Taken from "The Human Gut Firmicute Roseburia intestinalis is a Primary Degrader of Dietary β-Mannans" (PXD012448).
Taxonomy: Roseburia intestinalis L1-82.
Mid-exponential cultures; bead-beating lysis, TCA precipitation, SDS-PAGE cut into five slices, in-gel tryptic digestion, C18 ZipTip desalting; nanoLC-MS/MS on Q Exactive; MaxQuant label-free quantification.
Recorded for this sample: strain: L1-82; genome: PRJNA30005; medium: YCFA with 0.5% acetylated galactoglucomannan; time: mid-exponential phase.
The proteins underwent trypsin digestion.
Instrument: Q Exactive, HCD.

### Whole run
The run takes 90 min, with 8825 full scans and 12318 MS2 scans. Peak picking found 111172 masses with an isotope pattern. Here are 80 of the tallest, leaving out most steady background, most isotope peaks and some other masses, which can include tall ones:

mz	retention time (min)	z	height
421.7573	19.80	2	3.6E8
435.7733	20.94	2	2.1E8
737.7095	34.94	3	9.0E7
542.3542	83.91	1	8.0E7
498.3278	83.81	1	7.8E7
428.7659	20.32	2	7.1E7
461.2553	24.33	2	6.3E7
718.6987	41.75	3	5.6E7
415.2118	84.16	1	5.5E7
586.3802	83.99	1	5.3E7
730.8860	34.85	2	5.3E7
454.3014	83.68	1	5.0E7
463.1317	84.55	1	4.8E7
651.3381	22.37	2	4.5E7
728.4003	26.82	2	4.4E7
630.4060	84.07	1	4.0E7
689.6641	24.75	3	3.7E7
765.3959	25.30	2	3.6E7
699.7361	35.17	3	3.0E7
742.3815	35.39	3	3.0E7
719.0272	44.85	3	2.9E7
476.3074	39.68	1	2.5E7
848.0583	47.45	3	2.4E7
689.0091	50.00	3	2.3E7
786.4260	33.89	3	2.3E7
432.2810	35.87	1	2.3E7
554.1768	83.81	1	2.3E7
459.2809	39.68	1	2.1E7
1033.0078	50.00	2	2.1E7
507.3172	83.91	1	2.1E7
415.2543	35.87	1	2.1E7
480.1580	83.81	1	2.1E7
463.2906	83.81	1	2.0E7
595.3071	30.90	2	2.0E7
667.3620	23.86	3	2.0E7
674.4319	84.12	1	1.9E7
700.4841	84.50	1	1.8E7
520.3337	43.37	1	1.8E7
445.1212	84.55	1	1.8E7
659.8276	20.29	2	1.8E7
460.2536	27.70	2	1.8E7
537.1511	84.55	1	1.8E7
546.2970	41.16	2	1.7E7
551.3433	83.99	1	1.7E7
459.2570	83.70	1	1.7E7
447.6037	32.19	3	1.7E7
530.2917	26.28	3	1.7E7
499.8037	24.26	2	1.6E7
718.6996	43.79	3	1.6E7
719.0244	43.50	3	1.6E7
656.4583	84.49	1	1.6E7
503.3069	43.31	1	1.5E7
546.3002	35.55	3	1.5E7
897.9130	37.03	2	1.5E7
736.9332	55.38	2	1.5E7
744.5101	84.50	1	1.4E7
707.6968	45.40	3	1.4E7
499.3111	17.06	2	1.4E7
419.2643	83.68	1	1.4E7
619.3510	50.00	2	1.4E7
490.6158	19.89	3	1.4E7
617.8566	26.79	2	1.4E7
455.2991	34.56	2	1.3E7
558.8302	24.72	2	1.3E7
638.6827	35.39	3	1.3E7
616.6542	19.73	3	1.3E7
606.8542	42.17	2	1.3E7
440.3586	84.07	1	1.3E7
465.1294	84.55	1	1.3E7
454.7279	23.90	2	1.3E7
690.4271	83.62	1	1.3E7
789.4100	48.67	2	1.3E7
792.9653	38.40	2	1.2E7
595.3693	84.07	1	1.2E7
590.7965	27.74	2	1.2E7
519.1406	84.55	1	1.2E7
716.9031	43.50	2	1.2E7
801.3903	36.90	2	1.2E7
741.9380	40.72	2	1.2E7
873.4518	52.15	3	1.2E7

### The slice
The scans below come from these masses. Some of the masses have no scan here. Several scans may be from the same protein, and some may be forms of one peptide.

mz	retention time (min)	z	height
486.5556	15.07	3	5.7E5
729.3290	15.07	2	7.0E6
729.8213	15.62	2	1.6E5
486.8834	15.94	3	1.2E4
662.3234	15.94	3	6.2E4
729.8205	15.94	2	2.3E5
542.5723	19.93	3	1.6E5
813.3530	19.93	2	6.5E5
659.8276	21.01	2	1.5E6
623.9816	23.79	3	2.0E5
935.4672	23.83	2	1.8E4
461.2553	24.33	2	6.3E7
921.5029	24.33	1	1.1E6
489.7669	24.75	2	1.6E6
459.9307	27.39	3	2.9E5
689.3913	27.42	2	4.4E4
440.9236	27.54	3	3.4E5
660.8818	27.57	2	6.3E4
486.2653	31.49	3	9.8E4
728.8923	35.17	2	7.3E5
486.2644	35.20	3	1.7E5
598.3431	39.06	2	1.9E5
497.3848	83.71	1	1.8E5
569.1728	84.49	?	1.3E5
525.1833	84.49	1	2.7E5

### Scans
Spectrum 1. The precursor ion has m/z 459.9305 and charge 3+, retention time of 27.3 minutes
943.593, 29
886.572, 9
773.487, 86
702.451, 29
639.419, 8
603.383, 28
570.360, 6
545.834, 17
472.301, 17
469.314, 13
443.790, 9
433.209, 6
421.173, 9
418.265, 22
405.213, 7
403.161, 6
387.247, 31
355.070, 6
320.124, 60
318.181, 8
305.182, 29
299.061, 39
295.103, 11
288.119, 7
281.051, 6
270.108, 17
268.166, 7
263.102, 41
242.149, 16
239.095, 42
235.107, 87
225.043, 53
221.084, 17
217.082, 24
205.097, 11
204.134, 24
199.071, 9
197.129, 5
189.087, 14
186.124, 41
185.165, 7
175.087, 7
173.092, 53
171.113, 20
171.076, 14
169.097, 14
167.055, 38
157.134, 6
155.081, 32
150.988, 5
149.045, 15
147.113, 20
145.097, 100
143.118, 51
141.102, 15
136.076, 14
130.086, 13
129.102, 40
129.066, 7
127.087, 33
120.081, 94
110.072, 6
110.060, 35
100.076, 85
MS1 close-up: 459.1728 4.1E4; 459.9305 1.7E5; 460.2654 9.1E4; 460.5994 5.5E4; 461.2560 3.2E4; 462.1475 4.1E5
Fragment assignments: y1 +K (147.113) | y2 +G (204.134) | y3 +T (305.182) | y4 +I (418.265) | y5 +K(cam) (603.383) | y6 +V (702.451) | y7 +A (773.487) | y7(2+) (387.247) | y8 +I (886.572) | y8(2+) (443.790) | y9 +G (943.593) | y9(2+) (472.301) | y10(2+) +F (545.834) | b2 +AT (173.092) | b3 +D (288.119) | y1-H2O (129.102) | y1-NH3 (130.086) | y2-H2O (186.124) | b2-H2O (155.081) | b3-H2O (270.108) | a2 (145.097) | internal-GI-CO (143.118) | internal-GI (171.113) | internal-TD-CO (189.087) | internal-TD-H2O (199.071) | internal-FG (205.097) | internal-TD (217.082) | internal-DF-CO (235.107) | internal-GIA (242.149) | internal-DF (263.102) | internal-FGI (318.181) | internal-DFG (320.124) | internal-TDFG (421.173) | internal-DFGI (433.209) | internal-IAVK(cam) (469.314) | immonium F (120.081)
Top hit: ATDFGIAVK(cam)ITGK
Probability: 0.90
Source protein: Membrane-associated protease 1 (RIL182_02786, C7GEF0)

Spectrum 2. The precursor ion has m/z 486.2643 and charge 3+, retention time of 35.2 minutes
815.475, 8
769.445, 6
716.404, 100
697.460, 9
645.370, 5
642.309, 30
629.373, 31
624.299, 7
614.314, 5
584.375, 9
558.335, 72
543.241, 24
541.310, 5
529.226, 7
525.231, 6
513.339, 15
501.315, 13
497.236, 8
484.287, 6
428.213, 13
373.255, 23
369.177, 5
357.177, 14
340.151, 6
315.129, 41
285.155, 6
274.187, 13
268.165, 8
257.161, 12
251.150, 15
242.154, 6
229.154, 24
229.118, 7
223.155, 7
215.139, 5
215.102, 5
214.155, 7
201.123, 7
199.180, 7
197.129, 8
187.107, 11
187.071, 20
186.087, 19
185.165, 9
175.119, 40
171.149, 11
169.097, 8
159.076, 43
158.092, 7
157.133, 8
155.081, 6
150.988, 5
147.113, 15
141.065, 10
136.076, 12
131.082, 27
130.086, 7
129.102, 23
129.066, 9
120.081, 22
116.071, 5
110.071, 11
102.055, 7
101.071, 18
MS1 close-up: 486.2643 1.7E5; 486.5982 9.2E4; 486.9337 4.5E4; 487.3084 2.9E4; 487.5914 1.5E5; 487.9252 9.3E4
Fragment assignments: y1 +R (175.119) | y2 +V (274.187) | y3 +V (373.255) | y4 +Q (501.315) | y5 +G (558.335) | y6 +A (629.373) | y7 +S (716.404) | y8 +V (815.475) | b2 +N(deam)A (187.071) | b3 +Q (315.129) | b4 +I (428.213) | b5 +D (543.241) | b6 +V (642.309) | y1-NH3 (158.092) | y2-NH3 (257.161) | y4-NH3 (484.287) | y5-NH3 (541.310) | b5-H2O (525.231) | b6-H2O (624.299) | a2 (159.076) | a6 (614.314) | internal-AG (129.066) | internal-VS-H2O (169.097) | internal-GQ (186.087) | internal-VS (187.107) | internal-ID-CO (201.123) | internal-DV (215.102) | internal-ID (229.118) | internal-GQV (285.155) | internal-QID (357.177) | immonium Q (101.071)
Top hit: N(deam)AQIDVVSAGQVVR
Probability: 0.90
Also possible: NAQ(deam)IDVVSAGQVVR 0.05
Same sequence; the site is what is uncertain.
Source protein: Membrane-associated protease 1 (RIL182_02786, C7GEF0)

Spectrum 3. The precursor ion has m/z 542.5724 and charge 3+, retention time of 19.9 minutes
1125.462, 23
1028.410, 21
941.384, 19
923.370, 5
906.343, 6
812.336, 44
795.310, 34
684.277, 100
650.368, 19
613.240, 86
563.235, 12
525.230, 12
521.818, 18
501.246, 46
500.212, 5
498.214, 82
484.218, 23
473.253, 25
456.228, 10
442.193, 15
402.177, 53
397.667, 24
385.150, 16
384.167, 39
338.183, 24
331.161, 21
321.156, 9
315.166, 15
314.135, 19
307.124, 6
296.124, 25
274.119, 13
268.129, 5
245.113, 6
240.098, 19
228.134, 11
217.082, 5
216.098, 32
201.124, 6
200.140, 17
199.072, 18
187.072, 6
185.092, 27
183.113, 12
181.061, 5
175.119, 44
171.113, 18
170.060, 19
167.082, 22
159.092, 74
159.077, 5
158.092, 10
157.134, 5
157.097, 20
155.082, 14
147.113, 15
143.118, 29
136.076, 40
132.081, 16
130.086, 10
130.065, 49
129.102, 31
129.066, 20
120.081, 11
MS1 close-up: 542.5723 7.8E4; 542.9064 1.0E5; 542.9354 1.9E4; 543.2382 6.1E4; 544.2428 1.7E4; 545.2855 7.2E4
Fragment assignments: y1 +R (175.119) | y2 +Y (338.183) | y3 +C(cam) (498.214) | y4 +D (613.240) | y4(2+) (307.124) | y5 +A (684.277) | y6 +Q (812.336) | y7 +E (941.384) | y8 +S (1028.410) | y9 +P (1125.462) | y9(2+) (563.235) | b2 +WS (274.119) | b3 +Q (402.177) | b4 +V (501.246) | y1-NH3 (158.092) | y2-NH3 (321.156) | y6-NH3 (795.310) | y6-H2O(2+) (397.667) | y7-H2O (923.370) | b3-H2O (384.167) | b3-NH3 (385.150) | b4-NH3 (484.218) | a4 (473.253) | internal-PS-CO (157.097) | internal-AD-CO (159.077) | internal-PS-H2O (167.082) | internal-PS (185.092) | internal-AD (187.072) | internal-SE-H2O (199.072) | internal-QV-CO (200.140) | internal-SQ (216.098) | internal-SE (217.082) | internal-QV (228.134) | internal-PSE-H2O (296.124) | internal-PSE (314.135) | internal-SQV (315.166) | internal-PSEQ (442.193) | immonium Y (136.076) | immonium W (159.092)
Top hit: WSQVPSEQADC(cam)YR
Probability: 0.99
Source protein: Membrane-associated protease 1 (RIL182_02786, C7GEF0)

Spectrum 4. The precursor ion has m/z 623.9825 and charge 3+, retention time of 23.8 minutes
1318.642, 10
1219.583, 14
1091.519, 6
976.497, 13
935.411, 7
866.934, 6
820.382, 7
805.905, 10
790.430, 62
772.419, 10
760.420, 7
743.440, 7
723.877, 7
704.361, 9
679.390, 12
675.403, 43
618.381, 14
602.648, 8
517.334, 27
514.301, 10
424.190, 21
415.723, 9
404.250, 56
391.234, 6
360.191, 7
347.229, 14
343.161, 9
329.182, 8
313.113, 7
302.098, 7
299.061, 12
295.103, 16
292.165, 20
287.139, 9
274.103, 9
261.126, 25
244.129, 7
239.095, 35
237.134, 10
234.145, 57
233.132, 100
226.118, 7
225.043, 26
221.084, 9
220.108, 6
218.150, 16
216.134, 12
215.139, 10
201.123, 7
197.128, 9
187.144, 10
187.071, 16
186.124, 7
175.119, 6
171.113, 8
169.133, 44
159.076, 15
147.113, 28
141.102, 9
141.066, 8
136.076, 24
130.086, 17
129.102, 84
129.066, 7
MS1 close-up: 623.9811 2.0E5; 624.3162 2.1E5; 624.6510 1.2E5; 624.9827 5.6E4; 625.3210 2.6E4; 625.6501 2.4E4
Fragment assignments: y1 +K (147.113) | y2 +S (234.145) | y3 +L (347.229) | y4 +G (404.250) | y5 +L (517.334) | y6 +T (618.381) | y7 +G (675.403) | y8 +D (790.430) | y10 +GE (976.497) | y11 +D (1091.519) | y13 +GA (1219.583) | y14 +V (1318.642) | y15(2+) +K (723.877) | b2 +M(ox)L (261.126) | b3 +Y (424.190) | y1-H2O (129.102) | y1-NH3 (130.086) | y2-H2O (216.134) | y8-H2O (772.419) | b2-CH4SO (197.128) | b3-CH4SO (360.191) | a2 (233.132) | parent-CH4SO(3+) (602.648) | internal-GA (129.066) | internal-GT-H2O (141.066) | internal-GT (159.076) | internal-LG (171.113) | internal-AD (187.071) | internal-TL-CO (187.144) | internal-LS (201.123) | internal-TL (215.139) | internal-DGT (274.103) | internal-YK (292.165) | internal-DGE (302.098) | internal-GTLG (329.182) | internal-VGAD (343.161) | internal-YKV (391.234) | immonium Y (136.076)
Top hit: M(ox)LYKVGADGEDGTLGLSK
Probability: 0.99
Source protein: Membrane-associated protease 1 (RIL182_02786, C7GEF0)

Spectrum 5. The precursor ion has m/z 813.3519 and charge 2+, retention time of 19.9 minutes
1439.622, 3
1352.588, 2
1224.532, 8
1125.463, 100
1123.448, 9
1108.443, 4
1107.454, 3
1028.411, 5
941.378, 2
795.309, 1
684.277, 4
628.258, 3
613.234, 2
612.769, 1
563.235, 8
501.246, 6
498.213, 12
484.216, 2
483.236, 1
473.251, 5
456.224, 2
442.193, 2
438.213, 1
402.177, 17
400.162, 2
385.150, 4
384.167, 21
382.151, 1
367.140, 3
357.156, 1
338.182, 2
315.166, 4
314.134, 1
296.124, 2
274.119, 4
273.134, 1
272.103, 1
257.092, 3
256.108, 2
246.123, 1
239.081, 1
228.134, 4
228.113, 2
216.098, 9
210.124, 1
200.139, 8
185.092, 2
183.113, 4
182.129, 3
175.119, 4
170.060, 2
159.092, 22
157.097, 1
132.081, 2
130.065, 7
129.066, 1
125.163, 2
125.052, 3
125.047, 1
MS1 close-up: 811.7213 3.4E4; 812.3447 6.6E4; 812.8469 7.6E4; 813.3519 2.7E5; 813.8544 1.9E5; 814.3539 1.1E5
The same neutral mass as scan 3, in a different charge state and at about the same time. Recurring here: that scan's y2, y3, y4, y5, y7, y8, y9 and y9(2+).
Fragment assignments: y1 +R (175.119) | y2 +Y (338.182) | y3 +C(cam) (498.213) | y4 +D (613.234) | y5 +A (684.277) | y7 +EQ (941.378) | y8 +S (1028.411) | y9 +P (1125.463) | y9(2+) (563.235) | y10 +V (1224.532) | y10(2+) (612.769) | y11 +Q (1352.588) | y12 +S (1439.622) | b2 +WS (274.119) | b3 +Q (402.177) | b4 +V (501.246) | y6-NH3 (795.309) | y9-H2O (1107.454) | y9-NH3 (1108.443) | b2-H2O (256.108) | b3-H2O (384.167) | b3-NH3 (385.150) | b4-H2O (483.236) | b4-NH3 (484.216) | a2 (246.123) | a4 (473.251) | internal-PS-CO (157.097) | internal-PS (185.092) | internal-QV-CO (200.139) | internal-SQ (216.098) | internal-QV (228.134) | internal-PSE-H2O (296.124) | internal-PSE (314.134) | internal-SQV (315.166) | internal-PSEQ (442.193) | internal-PSEQAD (628.258) | immonium W (159.092)
Top hit: WSQVPSEQADC(cam)YR
Probability: 0.99
Source protein: Membrane-associated protease 1 (RIL182_02786, C7GEF0)

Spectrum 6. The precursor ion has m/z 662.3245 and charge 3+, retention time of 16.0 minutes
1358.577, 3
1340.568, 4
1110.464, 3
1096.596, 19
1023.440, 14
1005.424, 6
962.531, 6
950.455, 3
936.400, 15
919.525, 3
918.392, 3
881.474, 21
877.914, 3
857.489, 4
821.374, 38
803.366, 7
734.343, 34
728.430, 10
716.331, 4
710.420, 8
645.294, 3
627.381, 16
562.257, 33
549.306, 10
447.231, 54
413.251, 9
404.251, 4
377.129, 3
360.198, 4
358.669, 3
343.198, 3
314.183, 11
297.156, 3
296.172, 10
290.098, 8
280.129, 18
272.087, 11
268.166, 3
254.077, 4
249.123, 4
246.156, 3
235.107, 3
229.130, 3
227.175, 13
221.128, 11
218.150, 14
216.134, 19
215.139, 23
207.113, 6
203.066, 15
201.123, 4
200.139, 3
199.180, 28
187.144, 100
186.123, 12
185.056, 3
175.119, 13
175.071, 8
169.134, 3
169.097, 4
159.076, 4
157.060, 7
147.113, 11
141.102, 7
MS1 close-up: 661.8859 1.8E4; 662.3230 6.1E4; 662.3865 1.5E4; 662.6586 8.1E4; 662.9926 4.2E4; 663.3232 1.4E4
Fragment assignments: y1 +R (175.119) | y2 +A (246.156) | y3 +N (360.198) | y4 +S (447.231) | y5 +D (562.257) | y7 +AT (734.343) | y8 +S (821.374) | y9 +D (936.400) | y10 +S (1023.440) | y11 +S (1110.464) | y13 +TF (1358.577) | b2 +TI (215.139) | b3 +Q (343.198) | b5 +K(cam)V (627.381) | b6 +T (728.430) | b8 +FS (962.531) | y2-NH3 (229.130) | y6-H2O (645.294) | y7-H2O (716.331) | y7-H2O(2+) (358.669) | y8-H2O (803.366) | y9-H2O (918.392) | y10-H2O (1005.424) | y13-H2O (1340.568) | b6-H2O (710.420) | b7-H2O (857.489) | a2 (187.144) | internal-SS-H2O (157.060) | internal-SA (159.076) | internal-SS (175.071) | internal-SD-H2O (185.056) | internal-VT (201.123) | internal-SD (203.066) | internal-FS-CO (207.113) | internal-TF-CO (221.128) | internal-FS (235.107) | internal-TF (249.123) | internal-SSD-H2O (272.087) | internal-SSD (290.098) | internal-QK(cam) (314.183) | internal-SSDS (377.129) | internal-QK(cam)V (413.251)
Top hit: TIQK(cam)VTFSSDSATDSNAR
Probability: 0.65
Also possible: (cam)-TIQKVTFSSDSATDSNAR 0.05
Same sequence; the site is what is uncertain.
Source protein: Membrane-associated protease 1 (RIL182_02786, C7GEF0), if the peptide is right

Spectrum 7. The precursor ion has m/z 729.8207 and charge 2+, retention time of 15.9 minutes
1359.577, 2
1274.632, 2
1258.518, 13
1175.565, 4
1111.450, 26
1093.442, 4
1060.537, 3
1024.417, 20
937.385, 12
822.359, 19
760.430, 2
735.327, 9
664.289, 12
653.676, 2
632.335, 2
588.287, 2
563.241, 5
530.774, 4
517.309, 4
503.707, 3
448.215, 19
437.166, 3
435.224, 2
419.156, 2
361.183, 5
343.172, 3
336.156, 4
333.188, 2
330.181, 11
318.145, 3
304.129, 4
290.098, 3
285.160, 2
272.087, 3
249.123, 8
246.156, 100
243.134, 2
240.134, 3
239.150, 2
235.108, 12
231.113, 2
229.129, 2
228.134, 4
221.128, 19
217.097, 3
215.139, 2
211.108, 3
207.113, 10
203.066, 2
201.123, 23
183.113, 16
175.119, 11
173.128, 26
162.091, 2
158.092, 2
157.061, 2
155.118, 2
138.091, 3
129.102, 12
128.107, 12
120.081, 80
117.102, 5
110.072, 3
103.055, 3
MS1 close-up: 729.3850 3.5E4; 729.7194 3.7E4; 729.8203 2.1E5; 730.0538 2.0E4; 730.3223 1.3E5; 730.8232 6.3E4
Fragment assignments: y1 +R (175.119) | y2 +A (246.156) | y3 +N(deam) (361.183) | y4 +S (448.215) | y5 +D (563.241) | y6 +T (664.289) | y7 +A (735.327) | y8 +S (822.359) | y9 +D (937.385) | y10 +S (1024.417) | y11 +S (1111.450) | y12 +F (1258.518) | y13 +T (1359.577) | b2 +VT (201.123) | b4 +FS (435.224) | y1-NH3 (158.092) | y2-NH3 (229.129) | y3-H2O (343.172) | y10-H2O(2+) (503.707) | y11-H2O (1093.442) | b2-H2O (183.113) | b3-H2O (330.181) | a2 (173.128) | internal-SD (203.066) | internal-FS-CO (207.113) | internal-FS-H2O (217.097) | internal-TF-CO (221.128) | internal-TF-H2O (231.113) | internal-FS (235.108) | internal-TF (249.123) | internal-SSD-H2O (272.087) | internal-SSD (290.098) | internal-TFS-H2O (318.145) | internal-TFS (336.156) | internal-FSSD (437.166) | immonium F (120.081)
Top hit: VTFSSDSATDSN(deam)AR
Probability: 0.99
Source protein: Membrane-associated protease 1 (RIL182_02786, C7GEF0)

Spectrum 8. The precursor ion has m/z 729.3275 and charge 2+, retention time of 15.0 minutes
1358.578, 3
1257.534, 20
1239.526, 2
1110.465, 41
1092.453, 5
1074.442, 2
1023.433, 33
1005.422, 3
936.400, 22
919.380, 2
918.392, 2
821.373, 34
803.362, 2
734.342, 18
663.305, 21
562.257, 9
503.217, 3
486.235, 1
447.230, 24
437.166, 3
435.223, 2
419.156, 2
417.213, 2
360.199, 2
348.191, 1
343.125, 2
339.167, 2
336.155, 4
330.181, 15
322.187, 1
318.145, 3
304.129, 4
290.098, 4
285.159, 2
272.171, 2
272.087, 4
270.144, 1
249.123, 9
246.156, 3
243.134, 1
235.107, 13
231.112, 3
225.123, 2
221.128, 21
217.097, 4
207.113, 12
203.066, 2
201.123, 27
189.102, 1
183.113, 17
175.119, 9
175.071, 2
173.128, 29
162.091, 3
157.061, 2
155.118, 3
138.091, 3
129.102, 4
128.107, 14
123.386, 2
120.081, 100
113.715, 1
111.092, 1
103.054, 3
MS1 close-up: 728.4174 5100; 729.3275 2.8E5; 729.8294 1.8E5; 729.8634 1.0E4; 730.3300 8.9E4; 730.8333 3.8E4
Relative to scan 7, this peptide measures about 0.99 Da lighter. Recurring here: scan 7's b2, b4, y1 and y2. Moved by the same mass: scan 7's y3 to 360.199, y4 to 447.230, y5 to 562.257, y6 to 663.305, y7 to 734.342.
Fragment assignments: y1 +R (175.119) | y2 +A (246.156) | y3 +N (360.199) | y4 +S (447.230) | y5 +D (562.257) | y6 +T (663.305) | y7 +A (734.342) | y8 +S (821.373) | y9 +D (936.400) | y10 +S (1023.433) | y11 +S (1110.465) | y12 +F (1257.534) | y13 +T (1358.578) | b2 +VT (201.123) | b3 +F (348.191) | b4 +S (435.223) | y8-H2O (803.362) | y9-H2O (918.392) | y9-NH3 (919.380) | y10-H2O (1005.422) | y10-H2O(2+) (503.217) | y11-H2O (1092.453) | y12-H2O (1239.526) | b2-H2O (183.113) | b3-H2O (330.181) | b4-H2O (417.213) | a2 (173.128) | internal-SS-H2O (157.061) | internal-SS (175.071) | internal-SD (203.066) | internal-FS-CO (207.113) | internal-FS-H2O (217.097) | internal-TF-CO (221.128) | internal-TF-H2O (231.112) | internal-FS (235.107) | internal-TF (249.123) | internal-SSD-H2O (272.087) | internal-SSD (290.098) | internal-TFS-H2O (318.145) | internal-TFS (336.155) | internal-FSSD (437.166) | immonium F (120.081)
Top hit: VTFSSDSATDSNAR
Probability: 0.99
Source protein: Membrane-associated protease 1 (RIL182_02786, C7GEF0)

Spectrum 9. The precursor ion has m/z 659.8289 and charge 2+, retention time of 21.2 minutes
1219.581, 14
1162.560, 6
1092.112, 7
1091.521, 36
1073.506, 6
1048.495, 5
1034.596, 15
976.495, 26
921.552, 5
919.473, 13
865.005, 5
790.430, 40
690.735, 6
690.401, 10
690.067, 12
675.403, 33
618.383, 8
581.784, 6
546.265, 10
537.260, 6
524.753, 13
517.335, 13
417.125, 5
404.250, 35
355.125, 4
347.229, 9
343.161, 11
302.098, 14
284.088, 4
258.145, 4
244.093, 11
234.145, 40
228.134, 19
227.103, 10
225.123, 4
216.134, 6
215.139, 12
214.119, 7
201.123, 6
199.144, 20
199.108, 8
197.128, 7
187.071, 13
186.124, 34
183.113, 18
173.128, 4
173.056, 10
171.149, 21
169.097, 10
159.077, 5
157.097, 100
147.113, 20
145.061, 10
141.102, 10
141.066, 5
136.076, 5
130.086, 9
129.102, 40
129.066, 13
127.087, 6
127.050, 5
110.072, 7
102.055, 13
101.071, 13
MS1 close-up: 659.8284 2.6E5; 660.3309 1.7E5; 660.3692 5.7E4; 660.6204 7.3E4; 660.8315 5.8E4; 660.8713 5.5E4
Compared with scan 4, this peptide measures about 551.28 Da lighter. The peaks in common include that scan's y4, y5, y6, y7, y8, y10, y11 and y13.
Fragment assignments: y1 +K (147.113) | y2 +S (234.145) | y3 +L (347.229) | y4 +G (404.250) | y5 +L (517.335) | y6 +T (618.383) | y7 +G (675.403) | y8 +D (790.430) | y9 +E (919.473) | y10 +G (976.495) | y11 +D (1091.521) | y11(2+) (546.265) | y12 +A (1162.560) | y12(2+) (581.784) | y13 +G (1219.581) | b2 +VG (157.097) | b3 +A (228.134) | b4 +D (343.161) | y1-NH3 (130.086) | y2-H2O (216.134) | y11-H2O (1073.506) | y11-H2O(2+) (537.260) | a2 (129.102) | internal-GA-CO (101.071) | internal-GA (129.066) | internal-GT-H2O (141.066) | internal-DG-CO (145.061) | internal-GT (159.077) | internal-DG (173.056) | internal-LS-CO (173.128) | internal-LS-H2O (183.113) | internal-AD (187.071) | internal-TL-H2O (197.128) | internal-LS (201.123) | internal-TL (215.139) | internal-GAD (244.093) | internal-GLS (258.145) | internal-DGE-H2O (284.088) | internal-DGE (302.098) | internal-DGED (417.125) | immonium E (102.055)
Top hit: VGADGEDGTLGLSK
Probability: 0.99
Source protein: Membrane-associated protease 1 (RIL182_02786, C7GEF0)

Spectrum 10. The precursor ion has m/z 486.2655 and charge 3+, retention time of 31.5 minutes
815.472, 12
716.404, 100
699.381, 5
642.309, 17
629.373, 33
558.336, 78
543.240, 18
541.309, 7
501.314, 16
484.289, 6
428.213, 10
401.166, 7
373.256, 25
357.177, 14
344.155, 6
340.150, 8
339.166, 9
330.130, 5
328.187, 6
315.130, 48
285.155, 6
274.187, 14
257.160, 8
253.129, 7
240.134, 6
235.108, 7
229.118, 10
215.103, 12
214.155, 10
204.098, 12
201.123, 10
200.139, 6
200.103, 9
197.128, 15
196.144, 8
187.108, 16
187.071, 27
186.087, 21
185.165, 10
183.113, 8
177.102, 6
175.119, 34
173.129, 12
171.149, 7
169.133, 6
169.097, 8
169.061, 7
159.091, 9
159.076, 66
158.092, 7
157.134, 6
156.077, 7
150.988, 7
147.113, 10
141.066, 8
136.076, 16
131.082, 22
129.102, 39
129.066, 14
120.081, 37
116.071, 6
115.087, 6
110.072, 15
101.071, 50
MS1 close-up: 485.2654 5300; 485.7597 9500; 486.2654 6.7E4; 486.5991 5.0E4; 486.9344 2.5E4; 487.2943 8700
Same precursor as scan 2, but 4 min earlier. Shared peaks include scan 2's y1, y2, y3, y4, y5, y6, y7 and y8.
Fragment assignments: y1 +R (175.119) | y2 +V (274.187) | y3 +V (373.256) | y4 +Q (501.314) | y5 +G (558.336) | y6 +A (629.373) | y7 +S (716.404) | y8 +V (815.472) | b2 +N(deam)A (187.071) | b3 +Q (315.130) | b4 +I (428.213) | b5 +D (543.240) | b6 +V (642.309) | y1-NH3 (158.092) | y2-NH3 (257.160) | y4-NH3 (484.289) | y5-NH3 (541.309) | y7-NH3 (699.381) | b2-H2O (169.061) | a2 (159.076) | internal-AG (129.066) | internal-VS-H2O (169.097) | internal-GQ (186.087) | internal-VS (187.108) | internal-AQ (200.103) | internal-ID-CO (201.123) | internal-DV (215.103) | internal-ID (229.118) | internal-GQV (285.155) | internal-IDV (328.187) | internal-SAGQ (344.155) | internal-QID (357.177) | immonium Q (101.071)
Top hit: N(deam)AQIDVVSAGQVVR
Probability: 0.60
Also possible: NAQ(deam)IDVVSAGQVVR 0.35
Same sequence; the site is what is uncertain.
Source protein: Membrane-associated protease 1 (RIL182_02786, C7GEF0)

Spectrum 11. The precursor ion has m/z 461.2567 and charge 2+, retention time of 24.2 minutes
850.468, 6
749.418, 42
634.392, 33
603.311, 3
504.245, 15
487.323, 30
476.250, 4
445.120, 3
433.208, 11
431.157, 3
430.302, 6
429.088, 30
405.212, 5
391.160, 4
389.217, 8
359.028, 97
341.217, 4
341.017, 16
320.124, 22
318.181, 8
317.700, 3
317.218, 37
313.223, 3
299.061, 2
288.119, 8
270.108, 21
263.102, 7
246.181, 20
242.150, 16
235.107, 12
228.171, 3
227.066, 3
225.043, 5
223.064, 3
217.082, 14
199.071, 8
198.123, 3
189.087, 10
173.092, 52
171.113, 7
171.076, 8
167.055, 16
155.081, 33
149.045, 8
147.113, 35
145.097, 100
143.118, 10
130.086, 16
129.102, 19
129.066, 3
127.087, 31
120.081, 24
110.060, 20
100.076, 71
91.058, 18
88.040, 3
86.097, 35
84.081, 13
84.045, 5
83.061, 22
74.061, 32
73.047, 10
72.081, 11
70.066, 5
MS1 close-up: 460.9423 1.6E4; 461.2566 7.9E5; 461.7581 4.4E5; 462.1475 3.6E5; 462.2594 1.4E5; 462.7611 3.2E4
Compared with scan 1, the neutral mass is about 456.27 Da lighter. The peaks in common include scan 1's b2, b3 and y1. Shifted by that mass, divided by the ion's charge: scan 1's y6 to 246.181 (y2 here), y7 to 317.218 (y3 here), y8 to 430.302 (y4 here), y9 to 487.323 (y5 here), y10(2+) to 317.700 (y6(2+) here).
Fragment assignments: y1 +K (147.113) | y2 +V (246.181) | y3 +A (317.218) | y4 +I (430.302) | y5 +G (487.323) | y6 +F (634.392) | y6(2+) (317.700) | y7 +D (749.418) | y8 +T (850.468) | b2 +AT (173.092) | b3 +D (288.119) | y1-H2O (129.102) | y1-NH3 (130.086) | y2-H2O (228.171) | b2-H2O (155.081) | b3-H2O (270.108) | a2 (145.097) | internal-GI-CO (143.118) | internal-GI (171.113) | internal-TD-CO (189.087) | internal-TD-H2O (199.071) | internal-TD (217.082) | internal-DF-CO (235.107) | internal-GIA (242.150) | internal-DF (263.102) | internal-FGI (318.181) | internal-DFG (320.124) | internal-GIAV (341.217) | internal-FGIA (389.217) | internal-DFGI (433.208) | immonium V (72.081) | immonium T (74.061) | immonium K-NH3 (84.081) | immonium L/I (86.097) | immonium D (88.040) | immonium F (120.081)
Top hit: ATDFGIAVK
Probability: 0.99
Source protein: Membrane-associated protease 1 (RIL182_02786, C7GEF0)

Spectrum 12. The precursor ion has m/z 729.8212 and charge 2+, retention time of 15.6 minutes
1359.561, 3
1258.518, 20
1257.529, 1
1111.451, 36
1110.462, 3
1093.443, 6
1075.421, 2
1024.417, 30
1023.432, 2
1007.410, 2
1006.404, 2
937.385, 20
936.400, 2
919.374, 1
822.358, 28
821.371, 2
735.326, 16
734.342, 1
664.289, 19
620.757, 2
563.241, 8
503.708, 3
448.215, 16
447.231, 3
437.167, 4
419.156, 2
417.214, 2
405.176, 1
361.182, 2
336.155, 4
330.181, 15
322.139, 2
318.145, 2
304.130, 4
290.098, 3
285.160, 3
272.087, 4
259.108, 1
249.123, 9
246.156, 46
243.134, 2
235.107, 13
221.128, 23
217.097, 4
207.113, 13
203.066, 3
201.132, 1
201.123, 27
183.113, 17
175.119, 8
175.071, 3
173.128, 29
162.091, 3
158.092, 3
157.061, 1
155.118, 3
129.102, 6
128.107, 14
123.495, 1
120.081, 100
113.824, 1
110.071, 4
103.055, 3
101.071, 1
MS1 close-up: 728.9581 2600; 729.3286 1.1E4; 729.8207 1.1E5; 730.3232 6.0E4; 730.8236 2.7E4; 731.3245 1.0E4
The same precursor as scan 7 and at about the same time. Shared peaks include that scan's y6, y7, y8, y9, y10, y11, y12 and y13.
Fragment assignments: y1 +R (175.119) | y2 +A (246.156) | y3 +N(deam) (361.182) | y4 +S (448.215) | y5 +D (563.241) | y6 +T (664.289) | y7 +A (735.326) | y8 +S (822.358) | y9 +D (937.385) | y10 +S (1024.417) | y11 +S (1111.451) | y12 +F (1258.518) | y13 +T (1359.561) | b2 +VT (201.123) | y1-NH3 (158.092) | y9-H2O (919.374) | y10-H2O (1006.404) | y10-H2O(2+) (503.708) | y11-H2O (1093.443) | y12-H2O(2+) (620.757) | b2-H2O (183.113) | b3-H2O (330.181) | b4-H2O (417.214) | a2 (173.128) | internal-SS-H2O (157.061) | internal-SS (175.071) | internal-SD (203.066) | internal-FS-CO (207.113) | internal-FS-H2O (217.097) | internal-TF-CO (221.128) | internal-FS (235.107) | internal-TF (249.123) | internal-SSD-H2O (272.087) | internal-SSD (290.098) | internal-FSS-H2O (304.130) | internal-TFS-H2O (318.145) | internal-FSS (322.139) | internal-TFS (336.155) | internal-FSSD (437.167) | immonium F (120.081) | y10-H2O M+1 (1007.410)
Top hit: VTFSSDSATDSN(deam)AR
Probability: 0.99
Source protein: Membrane-associated protease 1 (RIL182_02786, C7GEF0)

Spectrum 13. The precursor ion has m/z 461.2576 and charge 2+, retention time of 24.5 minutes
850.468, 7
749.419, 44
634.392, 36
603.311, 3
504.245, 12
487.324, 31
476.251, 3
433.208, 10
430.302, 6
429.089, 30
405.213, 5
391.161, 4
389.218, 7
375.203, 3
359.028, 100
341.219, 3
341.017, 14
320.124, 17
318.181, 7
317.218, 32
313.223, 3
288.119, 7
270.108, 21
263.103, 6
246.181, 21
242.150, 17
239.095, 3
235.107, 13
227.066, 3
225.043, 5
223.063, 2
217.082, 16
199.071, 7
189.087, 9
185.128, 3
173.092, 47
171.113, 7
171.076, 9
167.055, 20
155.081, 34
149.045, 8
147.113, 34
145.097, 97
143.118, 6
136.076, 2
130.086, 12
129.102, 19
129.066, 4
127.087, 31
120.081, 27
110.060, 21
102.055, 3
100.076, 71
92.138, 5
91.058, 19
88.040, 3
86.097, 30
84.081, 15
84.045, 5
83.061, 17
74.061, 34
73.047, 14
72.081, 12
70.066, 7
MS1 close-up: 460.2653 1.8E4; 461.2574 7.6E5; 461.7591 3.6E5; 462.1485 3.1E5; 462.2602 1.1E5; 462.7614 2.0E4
Same precursor as scan 11 and at about the same time. Recurring here: scan 11's y1, y2, y3, y4, y5, y6, y7 and y8.
Fragment assignments: y1 +K (147.113) | y2 +V (246.181) | y3 +A (317.218) | y4 +I (430.302) | y5 +G (487.324) | y6 +F (634.392) | y7 +D (749.419) | y8 +T (850.468) | b2 +AT (173.092) | b3 +D (288.119) | y1-H2O (129.102) | y1-NH3 (130.086) | b2-H2O (155.081) | b3-H2O (270.108) | a2 (145.097) | internal-GI-CO (143.118) | internal-GI (171.113) | internal-IA (185.128) | internal-TD-CO (189.087) | internal-TD-H2O (199.071) | internal-TD (217.082) | internal-DF-CO (235.107) | internal-GIA (242.150) | internal-DF (263.103) | internal-FGI (318.181) | internal-DFG (320.124) | internal-GIAV (341.219) | internal-FGIA (389.218) | internal-DFGI (433.208) | immonium V (72.081) | immonium T (74.061) | immonium K-NH3 (84.081) | immonium L/I (86.097) | immonium D (88.040) | immonium F (120.081)
Top hit: ATDFGIAVK
Probability: 0.99
Source protein: Membrane-associated protease 1 (RIL182_02786, C7GEF0)

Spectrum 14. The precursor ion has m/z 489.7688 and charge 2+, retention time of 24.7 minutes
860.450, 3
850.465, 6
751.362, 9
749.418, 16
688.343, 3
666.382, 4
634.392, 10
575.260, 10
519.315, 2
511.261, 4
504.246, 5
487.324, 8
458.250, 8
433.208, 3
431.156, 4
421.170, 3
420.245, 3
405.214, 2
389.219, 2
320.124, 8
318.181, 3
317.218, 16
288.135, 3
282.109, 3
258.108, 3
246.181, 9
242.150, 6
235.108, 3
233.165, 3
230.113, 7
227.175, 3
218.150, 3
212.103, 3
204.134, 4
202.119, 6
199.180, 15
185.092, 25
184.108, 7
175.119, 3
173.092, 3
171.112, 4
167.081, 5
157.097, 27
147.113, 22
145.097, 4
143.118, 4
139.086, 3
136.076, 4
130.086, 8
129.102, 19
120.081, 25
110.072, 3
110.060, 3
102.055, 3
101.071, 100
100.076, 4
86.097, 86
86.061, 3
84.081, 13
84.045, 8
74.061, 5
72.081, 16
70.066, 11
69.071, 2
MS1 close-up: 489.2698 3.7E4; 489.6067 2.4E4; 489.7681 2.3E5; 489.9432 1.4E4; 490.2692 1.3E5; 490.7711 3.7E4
Against scan 13, the neutral mass is about 57.02 Da heavier. Recurring here: that scan's y1, y2, y3, y5, y6, y7 and y8. Moved by the same mass: that scan's b2 to 230.113.
Fragment assignments: y1 +K (147.113) | y2 +V (246.181) | y3 +A (317.218) | y5 +GI (487.324) | y6 +F (634.392) | y7 +D (749.418) | y8 +T (850.465) | b2 +(cam)-AT (230.113) | y1-H2O (129.102) | y1-NH3 (130.086) | b2-H2O (212.103) | a1 (101.071) | a2 (202.119) | internal-GI-CO (143.118) | internal-GI (171.112) | internal-GIA (242.150) | internal-FGI (318.181) | internal-DFG (320.124) | internal-FGIA (389.219) | internal-TDFG (421.170) | internal-DFGI (433.208) | immonium V (72.081) | immonium T (74.061) | immonium K-NH3 (84.081) | immonium L/I (86.097) | immonium F (120.081)
Top hit: (cam)-ATDFGIAVK
Probability: 0.85
Source protein: Membrane-associated protease 1 (RIL182_02786, C7GEF0)

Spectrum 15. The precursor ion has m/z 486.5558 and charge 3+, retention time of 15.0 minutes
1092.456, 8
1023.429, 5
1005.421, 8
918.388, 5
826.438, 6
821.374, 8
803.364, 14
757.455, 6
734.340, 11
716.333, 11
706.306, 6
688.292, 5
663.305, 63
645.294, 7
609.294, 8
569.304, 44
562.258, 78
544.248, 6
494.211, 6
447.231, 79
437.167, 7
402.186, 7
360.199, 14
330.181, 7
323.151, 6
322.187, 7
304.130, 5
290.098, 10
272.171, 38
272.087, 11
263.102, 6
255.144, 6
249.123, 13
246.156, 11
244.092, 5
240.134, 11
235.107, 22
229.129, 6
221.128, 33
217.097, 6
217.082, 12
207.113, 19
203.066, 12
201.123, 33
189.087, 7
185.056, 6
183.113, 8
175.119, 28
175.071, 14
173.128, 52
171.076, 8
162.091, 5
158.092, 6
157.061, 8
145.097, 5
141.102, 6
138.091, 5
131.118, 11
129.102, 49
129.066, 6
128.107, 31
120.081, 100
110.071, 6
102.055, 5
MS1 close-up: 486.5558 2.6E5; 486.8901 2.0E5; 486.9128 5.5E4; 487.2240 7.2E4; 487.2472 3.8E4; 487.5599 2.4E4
The same neutral mass as scan 8, at another charge and at about the same time. Recurring here: that scan's y2, y3, y4, y5, y6, y7, y8 and y10.
Fragment assignments: y1 +R (175.119) | y2 +A (246.156) | y3 +N (360.199) | y4 +S (447.231) | y5 +D (562.258) | y6 +T (663.305) | y7 +A (734.340) | y8 +S (821.374) | y10 +SD (1023.429) | b2 +VT (201.123) | y1-NH3 (158.092) | y2-NH3 (229.129) | y5-H2O (544.248) | y6-H2O (645.294) | y6-H2O(2+) (323.151) | y7-H2O (716.333) | y8-H2O (803.364) | y8-H2O(2+) (402.186) | y9-H2O (918.388) | y10-H2O (1005.421) | y11-H2O (1092.456) | b2-H2O (183.113) | b3-H2O (330.181) | b7-H2O (706.306) | a2 (173.128) | internal-SS-H2O (157.061) | internal-SS (175.071) | internal-SD-H2O (185.056) | internal-TD-CO (189.087) | internal-SD (203.066) | internal-FS-CO (207.113) | internal-TD (217.082) | internal-FS-H2O (217.097) | internal-TF-CO (221.128) | internal-FS (235.107) | internal-TF (249.123) | internal-SSD-H2O (272.087) | internal-SSD (290.098) | internal-FSSD (437.167) | immonium F (120.081)
Top hit: VTFSSDSATDSNAR
Probability: 0.99
Source protein: Membrane-associated protease 1 (RIL182_02786, C7GEF0)

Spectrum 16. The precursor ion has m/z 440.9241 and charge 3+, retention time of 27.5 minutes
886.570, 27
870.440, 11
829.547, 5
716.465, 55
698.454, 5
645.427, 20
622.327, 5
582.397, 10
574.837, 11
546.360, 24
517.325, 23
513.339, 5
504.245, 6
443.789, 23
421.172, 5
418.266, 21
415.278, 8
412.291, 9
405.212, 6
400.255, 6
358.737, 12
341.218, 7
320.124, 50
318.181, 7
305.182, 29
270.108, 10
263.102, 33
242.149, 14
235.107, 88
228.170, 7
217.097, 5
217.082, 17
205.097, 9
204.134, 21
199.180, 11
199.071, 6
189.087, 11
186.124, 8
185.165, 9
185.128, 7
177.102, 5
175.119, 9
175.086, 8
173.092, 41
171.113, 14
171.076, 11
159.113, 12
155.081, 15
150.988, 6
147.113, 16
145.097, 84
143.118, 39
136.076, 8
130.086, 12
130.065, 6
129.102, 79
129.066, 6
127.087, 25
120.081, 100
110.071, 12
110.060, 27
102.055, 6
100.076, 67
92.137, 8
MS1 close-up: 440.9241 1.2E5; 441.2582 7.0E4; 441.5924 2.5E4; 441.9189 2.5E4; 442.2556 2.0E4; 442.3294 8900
Against scan 1, the neutral mass is about 57.02 Da lighter. Shared peaks include scan 1's b2, y1, y2, y3 and y4. Shifted by that mass, divided by the ion's charge: that scan's y5 to 546.360, y6 to 645.427, y7 to 716.465, y7(2+) to 358.737, y8 to 829.547.
Fragment assignments: y1 +K (147.113) | y2 +G (204.134) | y3 +T (305.182) | y4 +I (418.266) | y5 +K (546.360) | y6 +V (645.427) | y7 +A (716.465) | y7(2+) (358.737) | y8 +I (829.547) | y8(2+) (415.278) | y9 +G (886.570) | y9(2+) (443.789) | y10(2+) +F (517.325) | y11(2+) +D (574.837) | b2 +AT (173.092) | y1-H2O (129.102) | y1-NH3 (130.086) | y2-H2O (186.124) | y4-H2O (400.255) | y7-H2O (698.454) | b2-H2O (155.081) | b3-H2O (270.108) | a2 (145.097) | internal-GI-CO (143.118) | internal-GI (171.113) | internal-FG-CO (177.102) | internal-IA (185.128) | internal-TD-CO (189.087) | internal-TD-H2O (199.071) | internal-FG (205.097) | internal-TD (217.082) | internal-VK (228.170) | internal-DF-CO (235.107) | internal-GIA (242.149) | internal-DF (263.102) | internal-FGI (318.181) | internal-DFG (320.124) | internal-GIAV (341.218) | internal-IAVK (412.291) | internal-TDFG (421.172) | immonium F (120.081)
Top hit: ATDFGIAVKITGK
Probability: 0.99
Source protein: Membrane-associated protease 1 (RIL182_02786, C7GEF0)

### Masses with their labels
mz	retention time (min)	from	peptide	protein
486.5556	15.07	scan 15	VTFSSDSATDSNAR	Membrane-associated protease 1 (C7GEF0)
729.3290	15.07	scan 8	VTFSSDSATDSNAR	Membrane-associated protease 1 (C7GEF0)
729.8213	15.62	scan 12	VTFSSDSATDSN(deam)AR	Membrane-associated protease 1 (C7GEF0)
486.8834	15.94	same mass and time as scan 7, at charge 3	VTFSSDSATDSN(deam)AR	Membrane-associated protease 1 (C7GEF0)
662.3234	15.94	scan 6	TIQK(cam)VTFSSDSATDSNAR (uncertain)	Membrane-associated protease 1 (C7GEF0), if the peptide is right
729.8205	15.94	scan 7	VTFSSDSATDSN(deam)AR	Membrane-associated protease 1 (C7GEF0)
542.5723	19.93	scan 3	WSQVPSEQADC(cam)YR	Membrane-associated protease 1 (C7GEF0)
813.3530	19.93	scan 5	WSQVPSEQADC(cam)YR	Membrane-associated protease 1 (C7GEF0)
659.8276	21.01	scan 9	VGADGEDGTLGLSK	Membrane-associated protease 1 (C7GEF0)
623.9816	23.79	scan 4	M(ox)LYKVGADGEDGTLGLSK	Membrane-associated protease 1 (C7GEF0)
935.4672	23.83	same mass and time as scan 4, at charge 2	M(ox)LYKVGADGEDGTLGLSK	Membrane-associated protease 1 (C7GEF0)
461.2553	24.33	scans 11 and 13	ATDFGIAVK	Membrane-associated protease 1 (C7GEF0)
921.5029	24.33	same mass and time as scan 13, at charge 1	ATDFGIAVK	Membrane-associated protease 1 (C7GEF0)
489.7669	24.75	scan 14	(cam)-ATDFGIAVK	Membrane-associated protease 1 (C7GEF0)
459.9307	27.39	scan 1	ATDFGIAVK(cam)ITGK	Membrane-associated protease 1 (C7GEF0)
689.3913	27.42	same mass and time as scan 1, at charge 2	ATDFGIAVK(cam)ITGK	Membrane-associated protease 1 (C7GEF0)
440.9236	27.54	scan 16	ATDFGIAVKITGK	Membrane-associated protease 1 (C7GEF0)
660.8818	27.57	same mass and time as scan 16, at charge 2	ATDFGIAVKITGK	Membrane-associated protease 1 (C7GEF0)
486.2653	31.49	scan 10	N(deam)AQIDVVSAGQVVR (site uncertain)	Membrane-associated protease 1 (C7GEF0)
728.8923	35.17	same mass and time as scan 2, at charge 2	N(deam)AQIDVVSAGQVVR (site uncertain)	Membrane-associated protease 1 (C7GEF0)
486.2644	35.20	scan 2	N(deam)AQIDVVSAGQVVR (site uncertain)	Membrane-associated protease 1 (C7GEF0)
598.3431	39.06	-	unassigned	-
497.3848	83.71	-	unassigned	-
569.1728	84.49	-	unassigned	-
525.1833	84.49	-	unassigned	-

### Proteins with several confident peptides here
- Scans 1, 2, 3, 4, 5, 7, 8, 9, 10, 11, 12, 13, 14, 15 and 16: 7 peptides of Membrane-associated protease 1 (RIL182_02786, C7GEF0). These scans cover residues 24-95 of its 142 residues. Scan 6 may belong here too.